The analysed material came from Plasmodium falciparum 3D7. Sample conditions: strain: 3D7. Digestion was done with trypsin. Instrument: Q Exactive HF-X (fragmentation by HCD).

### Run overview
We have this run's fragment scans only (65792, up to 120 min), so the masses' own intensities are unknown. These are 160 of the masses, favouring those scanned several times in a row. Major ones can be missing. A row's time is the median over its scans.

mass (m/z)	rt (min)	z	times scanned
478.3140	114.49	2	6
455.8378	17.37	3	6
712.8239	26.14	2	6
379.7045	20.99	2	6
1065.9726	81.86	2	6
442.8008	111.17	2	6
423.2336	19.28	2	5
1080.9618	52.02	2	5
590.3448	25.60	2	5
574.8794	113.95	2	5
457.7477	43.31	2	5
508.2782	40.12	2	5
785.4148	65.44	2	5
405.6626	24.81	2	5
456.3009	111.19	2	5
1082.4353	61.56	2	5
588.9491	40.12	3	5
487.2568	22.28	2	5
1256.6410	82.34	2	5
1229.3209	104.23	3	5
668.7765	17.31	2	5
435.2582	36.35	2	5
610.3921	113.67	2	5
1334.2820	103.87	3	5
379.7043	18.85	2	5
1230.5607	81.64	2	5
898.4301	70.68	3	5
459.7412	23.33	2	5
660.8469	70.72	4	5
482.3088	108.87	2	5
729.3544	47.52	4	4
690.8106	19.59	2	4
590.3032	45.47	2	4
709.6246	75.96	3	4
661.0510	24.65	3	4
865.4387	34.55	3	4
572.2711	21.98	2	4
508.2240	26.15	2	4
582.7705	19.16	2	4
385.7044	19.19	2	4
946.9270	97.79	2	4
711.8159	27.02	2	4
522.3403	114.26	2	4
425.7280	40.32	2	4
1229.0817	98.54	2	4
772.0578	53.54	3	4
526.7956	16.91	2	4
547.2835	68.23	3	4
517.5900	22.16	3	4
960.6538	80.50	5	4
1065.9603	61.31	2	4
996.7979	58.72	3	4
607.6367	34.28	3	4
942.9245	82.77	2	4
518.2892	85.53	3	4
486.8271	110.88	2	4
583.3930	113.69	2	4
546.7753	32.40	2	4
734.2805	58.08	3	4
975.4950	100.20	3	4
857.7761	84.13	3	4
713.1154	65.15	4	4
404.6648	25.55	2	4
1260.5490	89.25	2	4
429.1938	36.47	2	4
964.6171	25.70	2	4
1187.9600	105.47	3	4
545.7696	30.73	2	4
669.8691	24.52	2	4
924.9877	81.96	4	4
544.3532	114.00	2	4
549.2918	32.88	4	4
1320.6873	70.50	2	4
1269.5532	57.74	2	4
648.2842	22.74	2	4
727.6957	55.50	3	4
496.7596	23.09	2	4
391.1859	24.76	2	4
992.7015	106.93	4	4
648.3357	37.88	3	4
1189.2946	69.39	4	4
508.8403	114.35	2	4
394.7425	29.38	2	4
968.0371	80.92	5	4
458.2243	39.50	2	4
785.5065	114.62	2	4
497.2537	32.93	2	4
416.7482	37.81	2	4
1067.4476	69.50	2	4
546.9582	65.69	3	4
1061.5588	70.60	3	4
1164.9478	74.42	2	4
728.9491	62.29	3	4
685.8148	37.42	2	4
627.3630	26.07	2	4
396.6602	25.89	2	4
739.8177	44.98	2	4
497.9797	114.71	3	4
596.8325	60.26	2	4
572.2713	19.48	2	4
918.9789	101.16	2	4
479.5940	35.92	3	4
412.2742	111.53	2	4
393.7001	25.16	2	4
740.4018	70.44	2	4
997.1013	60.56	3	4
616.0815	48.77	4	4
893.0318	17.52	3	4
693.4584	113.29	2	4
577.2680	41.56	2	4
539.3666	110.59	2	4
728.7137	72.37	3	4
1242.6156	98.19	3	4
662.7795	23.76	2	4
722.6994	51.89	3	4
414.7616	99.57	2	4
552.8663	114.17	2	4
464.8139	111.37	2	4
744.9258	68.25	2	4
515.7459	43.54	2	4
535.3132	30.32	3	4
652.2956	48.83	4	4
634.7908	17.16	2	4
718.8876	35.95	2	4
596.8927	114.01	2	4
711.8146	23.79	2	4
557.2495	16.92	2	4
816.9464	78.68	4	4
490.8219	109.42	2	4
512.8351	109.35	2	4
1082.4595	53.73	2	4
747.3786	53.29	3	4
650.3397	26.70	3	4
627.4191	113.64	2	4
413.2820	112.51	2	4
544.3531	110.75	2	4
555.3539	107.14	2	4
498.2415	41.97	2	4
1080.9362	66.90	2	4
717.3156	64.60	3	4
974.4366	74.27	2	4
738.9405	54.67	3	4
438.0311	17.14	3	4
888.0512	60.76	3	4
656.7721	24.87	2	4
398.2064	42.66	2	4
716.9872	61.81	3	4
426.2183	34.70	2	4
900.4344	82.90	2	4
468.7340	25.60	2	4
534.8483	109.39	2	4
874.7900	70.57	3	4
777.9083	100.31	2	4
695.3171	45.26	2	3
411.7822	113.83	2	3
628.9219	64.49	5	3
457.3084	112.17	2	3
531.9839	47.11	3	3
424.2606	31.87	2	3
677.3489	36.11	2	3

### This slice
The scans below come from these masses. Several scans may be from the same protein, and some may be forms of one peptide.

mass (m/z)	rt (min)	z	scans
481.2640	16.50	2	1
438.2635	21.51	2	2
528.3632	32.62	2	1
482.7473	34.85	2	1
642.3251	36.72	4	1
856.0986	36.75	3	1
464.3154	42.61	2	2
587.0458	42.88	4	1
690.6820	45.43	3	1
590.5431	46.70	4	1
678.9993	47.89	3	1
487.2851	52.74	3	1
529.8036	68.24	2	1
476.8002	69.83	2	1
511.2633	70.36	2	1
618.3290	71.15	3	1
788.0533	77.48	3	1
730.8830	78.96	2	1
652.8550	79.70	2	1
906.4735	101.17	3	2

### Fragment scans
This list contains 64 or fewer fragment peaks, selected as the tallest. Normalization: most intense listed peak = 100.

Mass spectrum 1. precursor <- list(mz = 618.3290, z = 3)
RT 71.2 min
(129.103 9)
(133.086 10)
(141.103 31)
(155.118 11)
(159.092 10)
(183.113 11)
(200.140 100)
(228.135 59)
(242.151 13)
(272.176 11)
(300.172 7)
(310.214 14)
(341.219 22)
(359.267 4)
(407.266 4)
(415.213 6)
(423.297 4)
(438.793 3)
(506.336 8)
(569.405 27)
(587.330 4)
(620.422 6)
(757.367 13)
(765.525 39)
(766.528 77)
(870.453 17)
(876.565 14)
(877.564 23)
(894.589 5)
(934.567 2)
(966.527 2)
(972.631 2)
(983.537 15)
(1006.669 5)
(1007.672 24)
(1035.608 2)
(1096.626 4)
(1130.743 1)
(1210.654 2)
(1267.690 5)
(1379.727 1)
Assigned peaks: y3 415.213; y11 1267.690; b2 300.172; b7 757.367; b8 870.453; b9 983.537; b10 1096.626; b11 1210.654; y1-H2O 129.103; a2 272.176; imm. W 159.092
Match: IWSAQGNILLNEVMHK, probability 90%
Protein: Uncharacterized protein (PF3D7_0811600, Q8IAV1)

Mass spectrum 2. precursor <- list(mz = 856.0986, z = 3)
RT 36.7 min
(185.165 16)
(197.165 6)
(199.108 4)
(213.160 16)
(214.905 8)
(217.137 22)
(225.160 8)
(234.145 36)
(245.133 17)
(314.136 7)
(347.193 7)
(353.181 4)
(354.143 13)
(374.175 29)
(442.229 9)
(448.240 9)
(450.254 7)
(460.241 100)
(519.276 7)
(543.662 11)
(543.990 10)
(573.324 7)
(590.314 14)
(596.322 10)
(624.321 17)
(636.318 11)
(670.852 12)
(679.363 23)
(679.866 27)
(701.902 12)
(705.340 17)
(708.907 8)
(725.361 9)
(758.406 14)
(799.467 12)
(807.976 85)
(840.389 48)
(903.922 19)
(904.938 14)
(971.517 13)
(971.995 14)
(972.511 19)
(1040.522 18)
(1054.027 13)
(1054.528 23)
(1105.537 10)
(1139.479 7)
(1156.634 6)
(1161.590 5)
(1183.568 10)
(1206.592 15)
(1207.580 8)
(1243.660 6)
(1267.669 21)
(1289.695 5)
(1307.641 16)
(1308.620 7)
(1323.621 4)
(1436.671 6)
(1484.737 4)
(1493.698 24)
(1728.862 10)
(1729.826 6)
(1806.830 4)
Assigned peaks: y2 234.145; y4 460.241; y5 573.324; y7 758.406; y9 971.517; y11 1156.634; y12 1243.660; y18(2+) 971.995; y19(2+) 1040.522; y21(2+) 1161.590; b2 245.133; b3 374.175; b5 624.321; b6 725.361; b7 840.389; b11 1323.621; b16(2+) 904.938; b19(2+) 1054.027; y4-H2O 442.229; y14-NH3 1484.737; a2 217.137; a5 596.322; internal-TDP 314.136; internal-HTD 354.143; b19(2+) 13C 1054.528
Match: LMELHTDPKEESGKNVNALPESK, probability 99%
Protein: Small ribosomal subunit protein eS1 (RPS3A, O97313)

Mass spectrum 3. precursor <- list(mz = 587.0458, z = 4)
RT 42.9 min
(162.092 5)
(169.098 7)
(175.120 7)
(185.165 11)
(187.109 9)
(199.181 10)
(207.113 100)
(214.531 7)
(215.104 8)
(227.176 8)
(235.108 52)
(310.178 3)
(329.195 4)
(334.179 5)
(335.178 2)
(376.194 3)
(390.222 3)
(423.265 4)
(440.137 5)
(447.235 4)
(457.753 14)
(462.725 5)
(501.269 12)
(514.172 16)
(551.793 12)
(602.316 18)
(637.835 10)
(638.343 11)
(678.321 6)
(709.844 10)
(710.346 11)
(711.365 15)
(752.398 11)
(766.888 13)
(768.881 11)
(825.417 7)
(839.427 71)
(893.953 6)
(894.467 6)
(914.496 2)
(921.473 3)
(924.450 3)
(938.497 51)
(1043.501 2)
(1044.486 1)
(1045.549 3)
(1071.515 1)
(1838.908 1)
Assigned peaks: y1 175.120; y3 329.195; y9 914.496; y9(2+) 457.753; y10(2+) 501.269; y11(2+) 551.793; y12(2+) 602.316; y13(2+) 637.835; y14(2+) 711.365; y15(2+) 768.881; y16(2+) 825.417; y17(2+) 893.953; b2 215.104; b8 924.450; b8(2+) 462.725; b9 1071.515; b6-H2O 678.321; a2 187.109
Match: VDSEKHIDFATTSPFGGARPGR, probability 99%
Protein: 40S ribosomal protein S9, putative (PF3D7_0520000, Q8I3R0)

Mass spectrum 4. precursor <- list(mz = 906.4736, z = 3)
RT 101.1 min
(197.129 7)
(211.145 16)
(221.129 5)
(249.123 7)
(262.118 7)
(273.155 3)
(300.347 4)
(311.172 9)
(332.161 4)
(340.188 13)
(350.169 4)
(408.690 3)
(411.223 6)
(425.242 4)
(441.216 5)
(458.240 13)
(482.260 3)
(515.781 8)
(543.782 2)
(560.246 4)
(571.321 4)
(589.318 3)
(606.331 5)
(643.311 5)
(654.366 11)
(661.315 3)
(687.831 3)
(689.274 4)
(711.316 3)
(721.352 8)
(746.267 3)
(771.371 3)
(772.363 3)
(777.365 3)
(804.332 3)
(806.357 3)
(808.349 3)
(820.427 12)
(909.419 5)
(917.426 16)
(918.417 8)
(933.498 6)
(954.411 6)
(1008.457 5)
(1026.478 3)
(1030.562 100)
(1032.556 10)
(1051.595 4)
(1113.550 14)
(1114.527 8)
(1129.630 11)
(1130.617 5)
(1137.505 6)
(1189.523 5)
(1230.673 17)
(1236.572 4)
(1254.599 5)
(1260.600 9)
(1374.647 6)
Assigned peaks: y5 606.331; y6 721.352; y7 820.427; y8 933.498; y9 1030.562; y9(2+) 515.781; y10 1129.630; y11 1230.673; b7 804.332; b8 917.426; b10 1113.550; b11 1260.600; b12 1374.647; b12(2+) 687.831; internal-PV 197.129; internal-LP 211.145; internal-FN 262.118; internal-ELP 340.188; internal-PLVD 425.242; internal-PVFN 458.240; internal-PVFNL 571.321
Match: DKDTTNELPVFNLTVPLVDNTMLK, probability 99%
Protein: glutamine--tRNA ligase (PF3D7_1331700, Q8IE10)

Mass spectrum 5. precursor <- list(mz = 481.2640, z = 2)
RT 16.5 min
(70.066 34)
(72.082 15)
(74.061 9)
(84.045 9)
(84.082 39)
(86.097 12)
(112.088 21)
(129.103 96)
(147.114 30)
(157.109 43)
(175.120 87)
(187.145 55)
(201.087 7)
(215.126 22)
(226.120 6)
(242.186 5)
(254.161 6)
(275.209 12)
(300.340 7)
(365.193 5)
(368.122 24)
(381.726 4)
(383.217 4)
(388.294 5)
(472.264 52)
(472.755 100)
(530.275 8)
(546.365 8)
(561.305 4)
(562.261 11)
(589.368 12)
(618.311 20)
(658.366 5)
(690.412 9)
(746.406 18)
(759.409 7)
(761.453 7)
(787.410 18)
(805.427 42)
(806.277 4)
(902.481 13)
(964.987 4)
Assigned peaks: y1 175.120; y4 561.305; y6 805.427; b2 254.161; b4 530.275; b5 658.366; b6 787.410; y1-H2O 157.109; b3-H2O 383.217; precursor-H2O(2+) 472.264; precursor-NH3(2+) 472.755; imm. P 70.066; imm. E-H2O 84.045; imm. K-NH3 84.082; imm. R-NH3 112.088
Match: RPFEKER, probability 99%
Protein: 40S ribosomal protein S9, putative (PF3D7_0520000, Q8I3R0)

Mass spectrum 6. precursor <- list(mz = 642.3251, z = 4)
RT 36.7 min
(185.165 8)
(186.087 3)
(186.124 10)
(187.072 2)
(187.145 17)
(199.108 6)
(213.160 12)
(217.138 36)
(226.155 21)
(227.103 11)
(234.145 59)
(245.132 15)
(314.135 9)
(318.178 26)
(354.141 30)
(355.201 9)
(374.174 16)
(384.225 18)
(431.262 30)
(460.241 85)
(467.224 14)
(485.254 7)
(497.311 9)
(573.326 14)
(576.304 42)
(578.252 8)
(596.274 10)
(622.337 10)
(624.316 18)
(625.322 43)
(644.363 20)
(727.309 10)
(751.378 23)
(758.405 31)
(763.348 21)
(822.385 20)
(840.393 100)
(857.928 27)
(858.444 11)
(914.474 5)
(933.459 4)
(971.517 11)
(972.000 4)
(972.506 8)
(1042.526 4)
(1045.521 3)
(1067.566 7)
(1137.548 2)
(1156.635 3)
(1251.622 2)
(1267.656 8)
Same neutral mass as scan 2, at another charge and at about the same time. Recurring here: that scan's b7, y2, y4, y5, y7, y9, y11 and y18(2+).
Assigned peaks: y2 234.145; y4 460.241; y5 573.326; y6 644.363; y7 758.405; y9 971.517; y11 1156.635; y12(2+) 622.337; y14(2+) 751.378; y16(3+) 576.304; y18(2+) 972.000; b2 245.132; b3 374.174; b5 624.316; b7 840.393; b7-H2O 822.385; b19-NH3(2+) 1045.521; a2 217.138; internal-NA 186.087; internal-GK 186.124; internal-PE-CO 199.108; internal-PK 226.155; internal-PE 227.103; internal-TDP 314.135; internal-HTD 354.141; internal-PKE 355.201; internal-LHTD 467.224; y18(2+) 13C 972.506
Match: LMELHTDPKEESGKNVNALPESK, probability 99%
Protein: Small ribosomal subunit protein eS1 (RPS3A, O97313)

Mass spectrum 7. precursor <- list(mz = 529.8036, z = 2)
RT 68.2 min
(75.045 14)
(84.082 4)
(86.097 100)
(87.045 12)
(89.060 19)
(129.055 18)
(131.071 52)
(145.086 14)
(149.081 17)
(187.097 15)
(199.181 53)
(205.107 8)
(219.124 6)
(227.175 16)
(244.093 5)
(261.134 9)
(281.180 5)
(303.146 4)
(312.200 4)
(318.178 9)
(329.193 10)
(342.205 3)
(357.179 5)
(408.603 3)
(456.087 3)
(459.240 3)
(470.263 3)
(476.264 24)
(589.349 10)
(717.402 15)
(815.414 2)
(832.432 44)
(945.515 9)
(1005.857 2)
Assigned peaks: y3 329.193; y4 476.264; y5 589.349; y6 717.402; y7 832.432; y8 945.515; b2 227.175; b3 342.205; b4 470.263; y4-NH3 459.240; y7-NH3 815.414; a2 199.181; internal-DQ 244.093; internal-LDQ 357.179; imm. L/I 86.097
Match: LLDQIFGPR, probability 99%
Protein: Uncharacterized protein (PF3D7_0703300, Q8IC37)

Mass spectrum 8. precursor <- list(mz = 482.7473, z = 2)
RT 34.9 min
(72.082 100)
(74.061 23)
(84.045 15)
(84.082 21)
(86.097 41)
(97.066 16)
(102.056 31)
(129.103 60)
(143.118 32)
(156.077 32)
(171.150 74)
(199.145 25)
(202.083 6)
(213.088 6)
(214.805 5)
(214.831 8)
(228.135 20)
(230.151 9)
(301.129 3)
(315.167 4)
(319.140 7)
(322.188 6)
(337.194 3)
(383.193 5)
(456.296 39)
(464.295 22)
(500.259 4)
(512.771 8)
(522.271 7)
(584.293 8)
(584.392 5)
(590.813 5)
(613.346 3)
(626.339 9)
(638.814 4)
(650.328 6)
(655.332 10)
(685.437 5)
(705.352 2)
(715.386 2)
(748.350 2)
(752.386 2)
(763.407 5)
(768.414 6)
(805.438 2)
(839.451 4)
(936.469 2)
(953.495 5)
Assigned peaks: y2 322.188; y4 522.271; y5 650.328; y6 763.407; b2 202.083; b3 315.167; imm. E-H2O 84.045; imm. L/I 86.097; imm. E 102.056
Match: NSLQAEFR, probability 90%
Protein: glutamine--tRNA ligase (PF3D7_1331700, Q8IE10)

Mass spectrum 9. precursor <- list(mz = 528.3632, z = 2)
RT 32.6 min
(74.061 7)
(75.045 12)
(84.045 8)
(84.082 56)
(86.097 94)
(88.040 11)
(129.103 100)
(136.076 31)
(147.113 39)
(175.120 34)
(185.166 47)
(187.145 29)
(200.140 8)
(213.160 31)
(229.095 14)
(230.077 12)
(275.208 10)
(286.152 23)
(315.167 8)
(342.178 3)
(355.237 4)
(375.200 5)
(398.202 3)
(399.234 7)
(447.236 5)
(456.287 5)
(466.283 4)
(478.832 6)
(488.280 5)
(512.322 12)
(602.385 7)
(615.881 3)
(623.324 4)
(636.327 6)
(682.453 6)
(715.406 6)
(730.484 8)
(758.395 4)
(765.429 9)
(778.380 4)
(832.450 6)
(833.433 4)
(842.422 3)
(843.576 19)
Assigned peaks: y1 147.113; y2 275.208; y5 602.385; y6 730.484; y7 843.576; y8(2+) 478.832; b2 213.160; b6 682.453; y1-H2O 129.103; a2 185.166; imm. K-NH3 84.082; imm. L/I 86.097; imm. D 88.040
Match: VLLKDLVKK, probability 99%
Protein: Small ribosomal subunit protein eS1 (RPS3A, O97313)

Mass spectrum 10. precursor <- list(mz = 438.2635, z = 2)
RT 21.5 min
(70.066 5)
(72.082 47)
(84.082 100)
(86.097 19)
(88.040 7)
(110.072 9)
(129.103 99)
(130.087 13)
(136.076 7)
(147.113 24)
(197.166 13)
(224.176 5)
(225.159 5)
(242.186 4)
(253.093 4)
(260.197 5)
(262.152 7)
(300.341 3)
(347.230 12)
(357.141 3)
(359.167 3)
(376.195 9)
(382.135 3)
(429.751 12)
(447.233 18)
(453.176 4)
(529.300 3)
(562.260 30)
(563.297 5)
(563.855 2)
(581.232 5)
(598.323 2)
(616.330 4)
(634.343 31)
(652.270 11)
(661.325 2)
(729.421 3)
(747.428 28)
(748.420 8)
Assigned peaks: y1 147.113; y2 260.197; y3 347.230; y6 634.343; y7 747.428; b2 242.186; b5 529.300; b6 616.330; b7 729.421; y1-H2O 129.103; y1-NH3 130.087; b2-H2O 224.176; b2-NH3 225.159; b6-H2O 598.323; precursor-NH3(2+) 429.751; imm. K-NH3 84.082; imm. L/I 86.097; imm. D 88.040
Match: KLATDSLK, probability 99%
Protein: Small ribosomal subunit protein eS1 (RPS3A, O97313)

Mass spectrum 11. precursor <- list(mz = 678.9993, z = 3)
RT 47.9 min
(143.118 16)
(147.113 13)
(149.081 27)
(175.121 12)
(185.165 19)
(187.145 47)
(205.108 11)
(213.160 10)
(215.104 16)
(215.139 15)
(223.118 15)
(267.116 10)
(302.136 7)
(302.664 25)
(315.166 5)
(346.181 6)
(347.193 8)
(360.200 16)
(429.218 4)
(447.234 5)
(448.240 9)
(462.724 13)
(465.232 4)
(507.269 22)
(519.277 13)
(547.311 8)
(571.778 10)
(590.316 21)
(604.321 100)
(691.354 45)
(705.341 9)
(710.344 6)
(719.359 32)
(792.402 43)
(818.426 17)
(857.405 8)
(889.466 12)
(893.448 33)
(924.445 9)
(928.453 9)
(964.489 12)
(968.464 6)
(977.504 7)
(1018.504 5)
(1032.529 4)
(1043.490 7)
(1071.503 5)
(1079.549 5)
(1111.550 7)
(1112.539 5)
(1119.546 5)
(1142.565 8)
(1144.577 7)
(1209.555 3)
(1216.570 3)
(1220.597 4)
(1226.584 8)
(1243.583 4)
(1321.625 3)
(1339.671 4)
Against scan 3, this peptide measures about 310.18 Da lighter. Recurring here: that scan's b2, b8, b8(2+), b9 and y1. Shifted by that mass, divided by the ion's charge: that scan's y9 to 604.321 (y6 here), y9(2+) to 302.664 (y6(2+) here), y10(2+) to 346.181 (y7(2+) here), y12(2+) to 447.234 (y9(2+) here).
Assigned peaks: y1 175.121; y4 360.200; y5 507.269; y6 604.321; y6(2+) 302.664; y7 691.354; y7(2+) 346.181; y8 792.402; y9 893.448; y9(2+) 447.234; y10 964.489; y11 1111.550; y12 1226.584; y13 1339.671; y18(2+) 968.464; b2 215.104; b3 302.136; b8 924.445; b8(2+) 462.724; b9 1071.503; b10(2+) 571.778; y12-NH3 1209.555
Match: VDSEKHIDFATTSPFGGAR, probability 99%
Protein: 40S ribosomal protein S9, putative (PF3D7_0520000, Q8I3R0)

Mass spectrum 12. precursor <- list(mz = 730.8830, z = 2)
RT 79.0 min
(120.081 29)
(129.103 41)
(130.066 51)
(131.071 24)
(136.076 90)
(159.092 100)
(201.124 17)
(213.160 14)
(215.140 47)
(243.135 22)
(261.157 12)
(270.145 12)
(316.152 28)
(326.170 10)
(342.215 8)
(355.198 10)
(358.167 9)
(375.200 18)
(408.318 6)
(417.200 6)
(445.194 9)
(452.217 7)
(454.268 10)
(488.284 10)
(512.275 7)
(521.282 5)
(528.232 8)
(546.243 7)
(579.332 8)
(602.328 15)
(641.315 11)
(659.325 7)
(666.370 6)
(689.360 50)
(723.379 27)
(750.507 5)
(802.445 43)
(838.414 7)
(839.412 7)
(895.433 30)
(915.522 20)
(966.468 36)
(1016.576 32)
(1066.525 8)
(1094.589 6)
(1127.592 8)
Assigned peaks: y2 261.157; y3 375.200; y4 488.284; y5 602.328; y6 689.360; y7 802.445; y8 915.522; y9 1016.576; b3 316.152; b4 445.194; b5 546.243; b6 659.325; y1-H2O 129.103; b5-H2O 528.232; b6-H2O 641.315; a4 417.200
Match: SDLETLLSNLNNK, probability 98%
Protein: Uncharacterized protein (PF3D7_0811600, Q8IAV1)

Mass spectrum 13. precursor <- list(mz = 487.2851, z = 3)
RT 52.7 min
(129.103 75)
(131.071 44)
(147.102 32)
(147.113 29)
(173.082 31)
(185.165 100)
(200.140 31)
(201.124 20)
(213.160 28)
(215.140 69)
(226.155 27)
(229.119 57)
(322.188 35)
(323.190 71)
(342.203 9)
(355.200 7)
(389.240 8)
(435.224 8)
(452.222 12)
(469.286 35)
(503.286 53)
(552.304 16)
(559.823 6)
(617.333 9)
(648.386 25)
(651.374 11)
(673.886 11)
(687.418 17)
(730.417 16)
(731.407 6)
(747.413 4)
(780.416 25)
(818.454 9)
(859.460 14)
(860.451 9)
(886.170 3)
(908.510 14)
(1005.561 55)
Assigned peaks: y1 147.113; y3 389.240; y4 552.304; y5 651.374; y6 780.416; y7 908.510; y8 1005.561; y8(2+) 503.286; y9(2+) 559.823; y11(2+) 673.886; b2 213.160; b3 342.203; y1-H2O 129.103; a2 185.165; internal-PKE 355.200; internal-PKEVY 617.333; internal-PKEVYL 730.417
Match: IVEIPKEVYLEK, probability 99%
Protein: Inner membrane complex protein 1g, putative (PF3D7_0525800, Q8I3K7)

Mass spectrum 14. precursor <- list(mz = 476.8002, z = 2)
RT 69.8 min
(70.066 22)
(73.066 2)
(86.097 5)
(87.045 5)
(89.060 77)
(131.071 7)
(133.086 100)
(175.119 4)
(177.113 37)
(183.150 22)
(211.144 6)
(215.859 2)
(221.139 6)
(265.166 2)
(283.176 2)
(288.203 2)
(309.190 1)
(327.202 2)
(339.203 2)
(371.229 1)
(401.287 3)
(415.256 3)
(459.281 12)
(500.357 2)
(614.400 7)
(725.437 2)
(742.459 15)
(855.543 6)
Assigned peaks: y1 175.119; y2 288.203; y3 401.287; y4 500.357; y5 614.400; y6 742.459; y7 855.543; b2 211.144; b3 339.203; y6-NH3 725.437; a2 183.150; internal-NVL 327.202; imm. P 70.066; imm. L/I 86.097
Match: PLQNVLIR, probability 99%
Protein: Small ribosomal subunit protein eS1 (RPS3A, O97313)

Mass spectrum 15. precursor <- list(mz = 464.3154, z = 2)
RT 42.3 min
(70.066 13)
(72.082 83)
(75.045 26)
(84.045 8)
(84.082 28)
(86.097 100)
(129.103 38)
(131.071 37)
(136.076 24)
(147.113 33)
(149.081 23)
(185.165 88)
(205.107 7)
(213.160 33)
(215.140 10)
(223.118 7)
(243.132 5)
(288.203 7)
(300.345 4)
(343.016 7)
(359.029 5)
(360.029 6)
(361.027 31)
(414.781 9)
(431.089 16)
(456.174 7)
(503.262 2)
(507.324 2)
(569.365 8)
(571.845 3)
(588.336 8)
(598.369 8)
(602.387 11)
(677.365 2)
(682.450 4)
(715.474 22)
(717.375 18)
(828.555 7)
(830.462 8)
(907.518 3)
Relative to scan 9, this peptide measures about 128.10 Da lighter. Recurring here: that scan's b2, b6 and y1. Moved by the same mass, divided by the ion's charge: that scan's y6 to 602.387 (y5 here), y7 to 715.474 (y6 here), y8(2+) to 414.781 (y7(2+) here).
Assigned peaks: y1 147.113; y5 602.387; y6 715.474; y7 828.555; y7(2+) 414.781; b2 213.160; b5 569.365; b6 682.450; y1-H2O 129.103; a2 185.165; imm. V 72.082; imm. K-NH3 84.082; imm. L/I 86.097
Match: VLLKDLVK, probability 99%
Protein: Small ribosomal subunit protein eS1 (RPS3A, O97313)

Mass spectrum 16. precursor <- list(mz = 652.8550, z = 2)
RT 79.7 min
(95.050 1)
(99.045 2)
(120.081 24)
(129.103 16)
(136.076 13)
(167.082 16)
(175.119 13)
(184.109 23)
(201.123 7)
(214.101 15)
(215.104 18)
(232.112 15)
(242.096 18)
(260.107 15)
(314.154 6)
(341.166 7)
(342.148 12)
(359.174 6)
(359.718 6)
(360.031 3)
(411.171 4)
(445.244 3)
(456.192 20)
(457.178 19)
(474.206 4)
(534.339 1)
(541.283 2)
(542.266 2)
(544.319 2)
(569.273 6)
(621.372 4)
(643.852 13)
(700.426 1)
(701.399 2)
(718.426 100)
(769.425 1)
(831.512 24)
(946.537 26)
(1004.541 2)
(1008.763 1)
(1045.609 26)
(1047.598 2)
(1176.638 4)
Assigned peaks: y1 175.119; y4 534.339; y5 621.372; y6 718.426; y6(2+) 359.718; y7 831.512; y8 946.537; y9 1045.609; y10 1176.638; b2 260.107; b3 359.174; b4 474.206; y6-NH3 701.399; b2-H2O 242.096; b3-H2O 341.166; b3-NH3 342.148; b4-H2O 456.192; b4-NH3 457.178; b5-H2O 569.273; a2 232.112; precursor-H2O(2+) 643.852; internal-VD 215.104; internal-IPSF 445.244; imm. F 120.081
Match: QMVDIPSFLVR, probability 99%
Protein: 40S ribosomal protein S9, putative (PF3D7_0520000, Q8I3R0)

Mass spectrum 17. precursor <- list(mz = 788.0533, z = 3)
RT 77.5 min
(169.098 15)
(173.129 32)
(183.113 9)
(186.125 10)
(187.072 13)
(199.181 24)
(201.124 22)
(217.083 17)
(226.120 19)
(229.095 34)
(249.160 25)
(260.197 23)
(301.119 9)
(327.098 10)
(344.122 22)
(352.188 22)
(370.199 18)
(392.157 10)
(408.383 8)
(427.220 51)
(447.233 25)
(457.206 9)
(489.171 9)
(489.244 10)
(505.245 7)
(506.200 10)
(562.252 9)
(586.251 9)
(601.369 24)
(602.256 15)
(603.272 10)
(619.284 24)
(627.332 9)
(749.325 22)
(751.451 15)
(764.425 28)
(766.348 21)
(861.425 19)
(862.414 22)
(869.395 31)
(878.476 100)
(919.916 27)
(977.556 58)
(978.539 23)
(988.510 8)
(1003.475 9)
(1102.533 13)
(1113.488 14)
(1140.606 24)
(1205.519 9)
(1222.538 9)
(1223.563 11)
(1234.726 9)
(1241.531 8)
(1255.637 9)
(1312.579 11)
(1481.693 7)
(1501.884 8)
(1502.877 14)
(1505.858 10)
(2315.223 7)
Assigned peaks: y2 260.197; y5 601.369; y6 764.425; y7 878.476; y8 977.556; y9 1140.606; y10 1255.637; b4 505.245; b5 619.284; b6 766.348; b10 1222.538; b5-NH3 602.256; b6-NH3 749.325; b7-H2O 861.425; b7-NH3 862.414; b10-NH3 1205.519; a2 249.160; internal-NND 344.122; internal-YNN 392.157; internal-INND 457.206; internal-NNFI 489.244; internal-YNNN 506.200
Match: IYNNNFINNDYVNYNNILK, probability 99%
Protein: Phosphoglycerate mutase (PF3D7_1409600, Q8ILZ9)

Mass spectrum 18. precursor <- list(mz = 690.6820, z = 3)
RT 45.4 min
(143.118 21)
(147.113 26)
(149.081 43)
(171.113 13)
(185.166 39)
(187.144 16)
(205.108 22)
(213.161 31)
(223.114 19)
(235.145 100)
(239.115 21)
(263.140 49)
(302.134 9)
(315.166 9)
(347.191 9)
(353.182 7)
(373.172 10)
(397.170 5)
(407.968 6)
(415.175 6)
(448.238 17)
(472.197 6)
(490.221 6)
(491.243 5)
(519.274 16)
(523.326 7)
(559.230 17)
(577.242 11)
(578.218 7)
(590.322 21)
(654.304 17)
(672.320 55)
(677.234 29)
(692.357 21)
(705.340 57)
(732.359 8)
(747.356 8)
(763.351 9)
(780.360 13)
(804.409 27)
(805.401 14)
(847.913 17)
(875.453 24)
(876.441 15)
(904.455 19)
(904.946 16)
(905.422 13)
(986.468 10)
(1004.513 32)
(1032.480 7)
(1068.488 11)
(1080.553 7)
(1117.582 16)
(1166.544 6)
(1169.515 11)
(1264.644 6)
Assigned peaks: y1 147.113; y4 523.326; y8 1004.513; y14(2+) 847.913; y15(2+) 904.455; b2 263.140; a2 235.145; internal-ISN 315.166
Match: VYISNDNFITNHETFKK, probability 95%
Protein: Uncharacterized protein (PF3D7_0811600, Q8IAV1)

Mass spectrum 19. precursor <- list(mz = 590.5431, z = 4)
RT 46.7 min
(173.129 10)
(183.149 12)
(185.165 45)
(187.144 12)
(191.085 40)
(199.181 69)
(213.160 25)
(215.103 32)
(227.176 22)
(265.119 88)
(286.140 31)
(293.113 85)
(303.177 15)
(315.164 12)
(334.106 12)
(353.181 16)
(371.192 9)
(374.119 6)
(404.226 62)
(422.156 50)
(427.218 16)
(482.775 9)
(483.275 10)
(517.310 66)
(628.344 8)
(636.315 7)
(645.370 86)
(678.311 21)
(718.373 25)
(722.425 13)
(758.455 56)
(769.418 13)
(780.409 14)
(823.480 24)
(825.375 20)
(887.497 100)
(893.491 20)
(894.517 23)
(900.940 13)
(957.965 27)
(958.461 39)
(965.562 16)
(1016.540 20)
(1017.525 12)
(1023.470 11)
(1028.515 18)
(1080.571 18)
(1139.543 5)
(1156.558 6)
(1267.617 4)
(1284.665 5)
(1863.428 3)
Assigned peaks: y6 718.373; y8 1028.515; y9 1156.558; y10 1284.665; y15(2+) 957.965; y16(2+) 1023.470; b2 227.176; y9-NH3 1139.543; y10-NH3 1267.617; a2 199.181; y15(2+) 13C 958.461
Match: ILSMDEEEKKQYFETNNIK, probability 90%
Protein: Obg-like ATPase 1 (PF3D7_0722400, Q8IBM9)
Another precursor seems to contribute: YEELQITAGR, 2+, precursor 590.30. Ions: b2 293.113; y3 303.177; y4 404.226; b3 422.156; y5 517.310; y6 645.370; y7 758.455; y8 887.497; y9 1016.540

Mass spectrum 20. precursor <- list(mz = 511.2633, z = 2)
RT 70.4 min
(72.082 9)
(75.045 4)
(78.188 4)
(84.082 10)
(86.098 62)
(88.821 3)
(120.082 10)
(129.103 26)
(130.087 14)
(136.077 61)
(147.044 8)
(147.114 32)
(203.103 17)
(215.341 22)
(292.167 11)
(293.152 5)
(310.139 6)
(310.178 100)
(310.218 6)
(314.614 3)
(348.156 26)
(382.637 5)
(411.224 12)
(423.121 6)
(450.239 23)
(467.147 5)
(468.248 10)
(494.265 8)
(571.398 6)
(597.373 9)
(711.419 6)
Assigned peaks: no ion series assigned
Match: unassigned

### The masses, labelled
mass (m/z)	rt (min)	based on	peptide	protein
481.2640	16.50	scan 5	RPFEKER	40S ribosomal protein S9, putative (Q8I3R0)
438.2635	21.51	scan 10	KLATDSLK	RPS3A
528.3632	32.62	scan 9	VLLKDLVKK	RPS3A
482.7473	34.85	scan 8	NSLQAEFR	glutamine--tRNA ligase (Q8IE10)
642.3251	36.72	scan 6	LMELHTDPKEESGKNVNALPESK	RPS3A
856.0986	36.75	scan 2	LMELHTDPKEESGKNVNALPESK	RPS3A
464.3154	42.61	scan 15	VLLKDLVK	RPS3A
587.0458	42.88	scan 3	VDSEKHIDFATTSPFGGARPGR	40S ribosomal protein S9, putative (Q8I3R0)
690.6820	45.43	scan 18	VYISNDNFITNHETFKK	Uncharacterized protein (Q8IAV1)
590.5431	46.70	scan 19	ILSMDEEEKKQYFETNNIK	Obg-like ATPase 1 (Q8IBM9)
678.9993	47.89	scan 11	VDSEKHIDFATTSPFGGAR	40S ribosomal protein S9, putative (Q8I3R0)
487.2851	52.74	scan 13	IVEIPKEVYLEK	Inner membrane complex protein 1g, putative (Q8I3K7)
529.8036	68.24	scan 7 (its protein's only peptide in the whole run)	LLDQIFGPR	Uncharacterized protein (Q8IC37) (rests on one peptide)
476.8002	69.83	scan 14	PLQNVLIR	RPS3A
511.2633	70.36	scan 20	unknown	-
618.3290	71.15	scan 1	IWSAQGNILLNEVMHK	Uncharacterized protein (Q8IAV1)
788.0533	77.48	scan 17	IYNNNFINNDYVNYNNILK	Phosphoglycerate mutase (Q8ILZ9)
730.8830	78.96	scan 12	SDLETLLSNLNNK	Uncharacterized protein (Q8IAV1)
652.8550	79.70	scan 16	QMVDIPSFLVR	40S ribosomal protein S9, putative (Q8I3R0)
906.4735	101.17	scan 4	DKDTTNELPVFNLTVPLVDNTMLK	glutamine--tRNA ligase (Q8IE10)

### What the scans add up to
- Scans 1, 12 and 18: 3 peptides of Uncharacterized protein (PF3D7_0811600, Q8IAV1). These scans cover residues 123-138, 736-752 and 969-981 of its 1210 residues.
- Scans 2, 6, 9, 10, 14 and 15: 5 peptides of Small ribosomal subunit protein eS1 (RPS3A, O97313). These scans cover residues 55-62, 179-187, 206-213 and 228-250 of its 262 residues.
- Scans 3, 5, 11 and 16: 4 peptides of 40S ribosomal protein S9, putative (PF3D7_0520000, Q8I3R0). These scans cover residues 17-23 and 139-171 of its 189 residues.
- Scans 4 and 8: 2 peptides of glutamine--tRNA ligase (PF3D7_1331700, Q8IE10). These scans cover residues 744-751 and 854-877 of its 918 residues.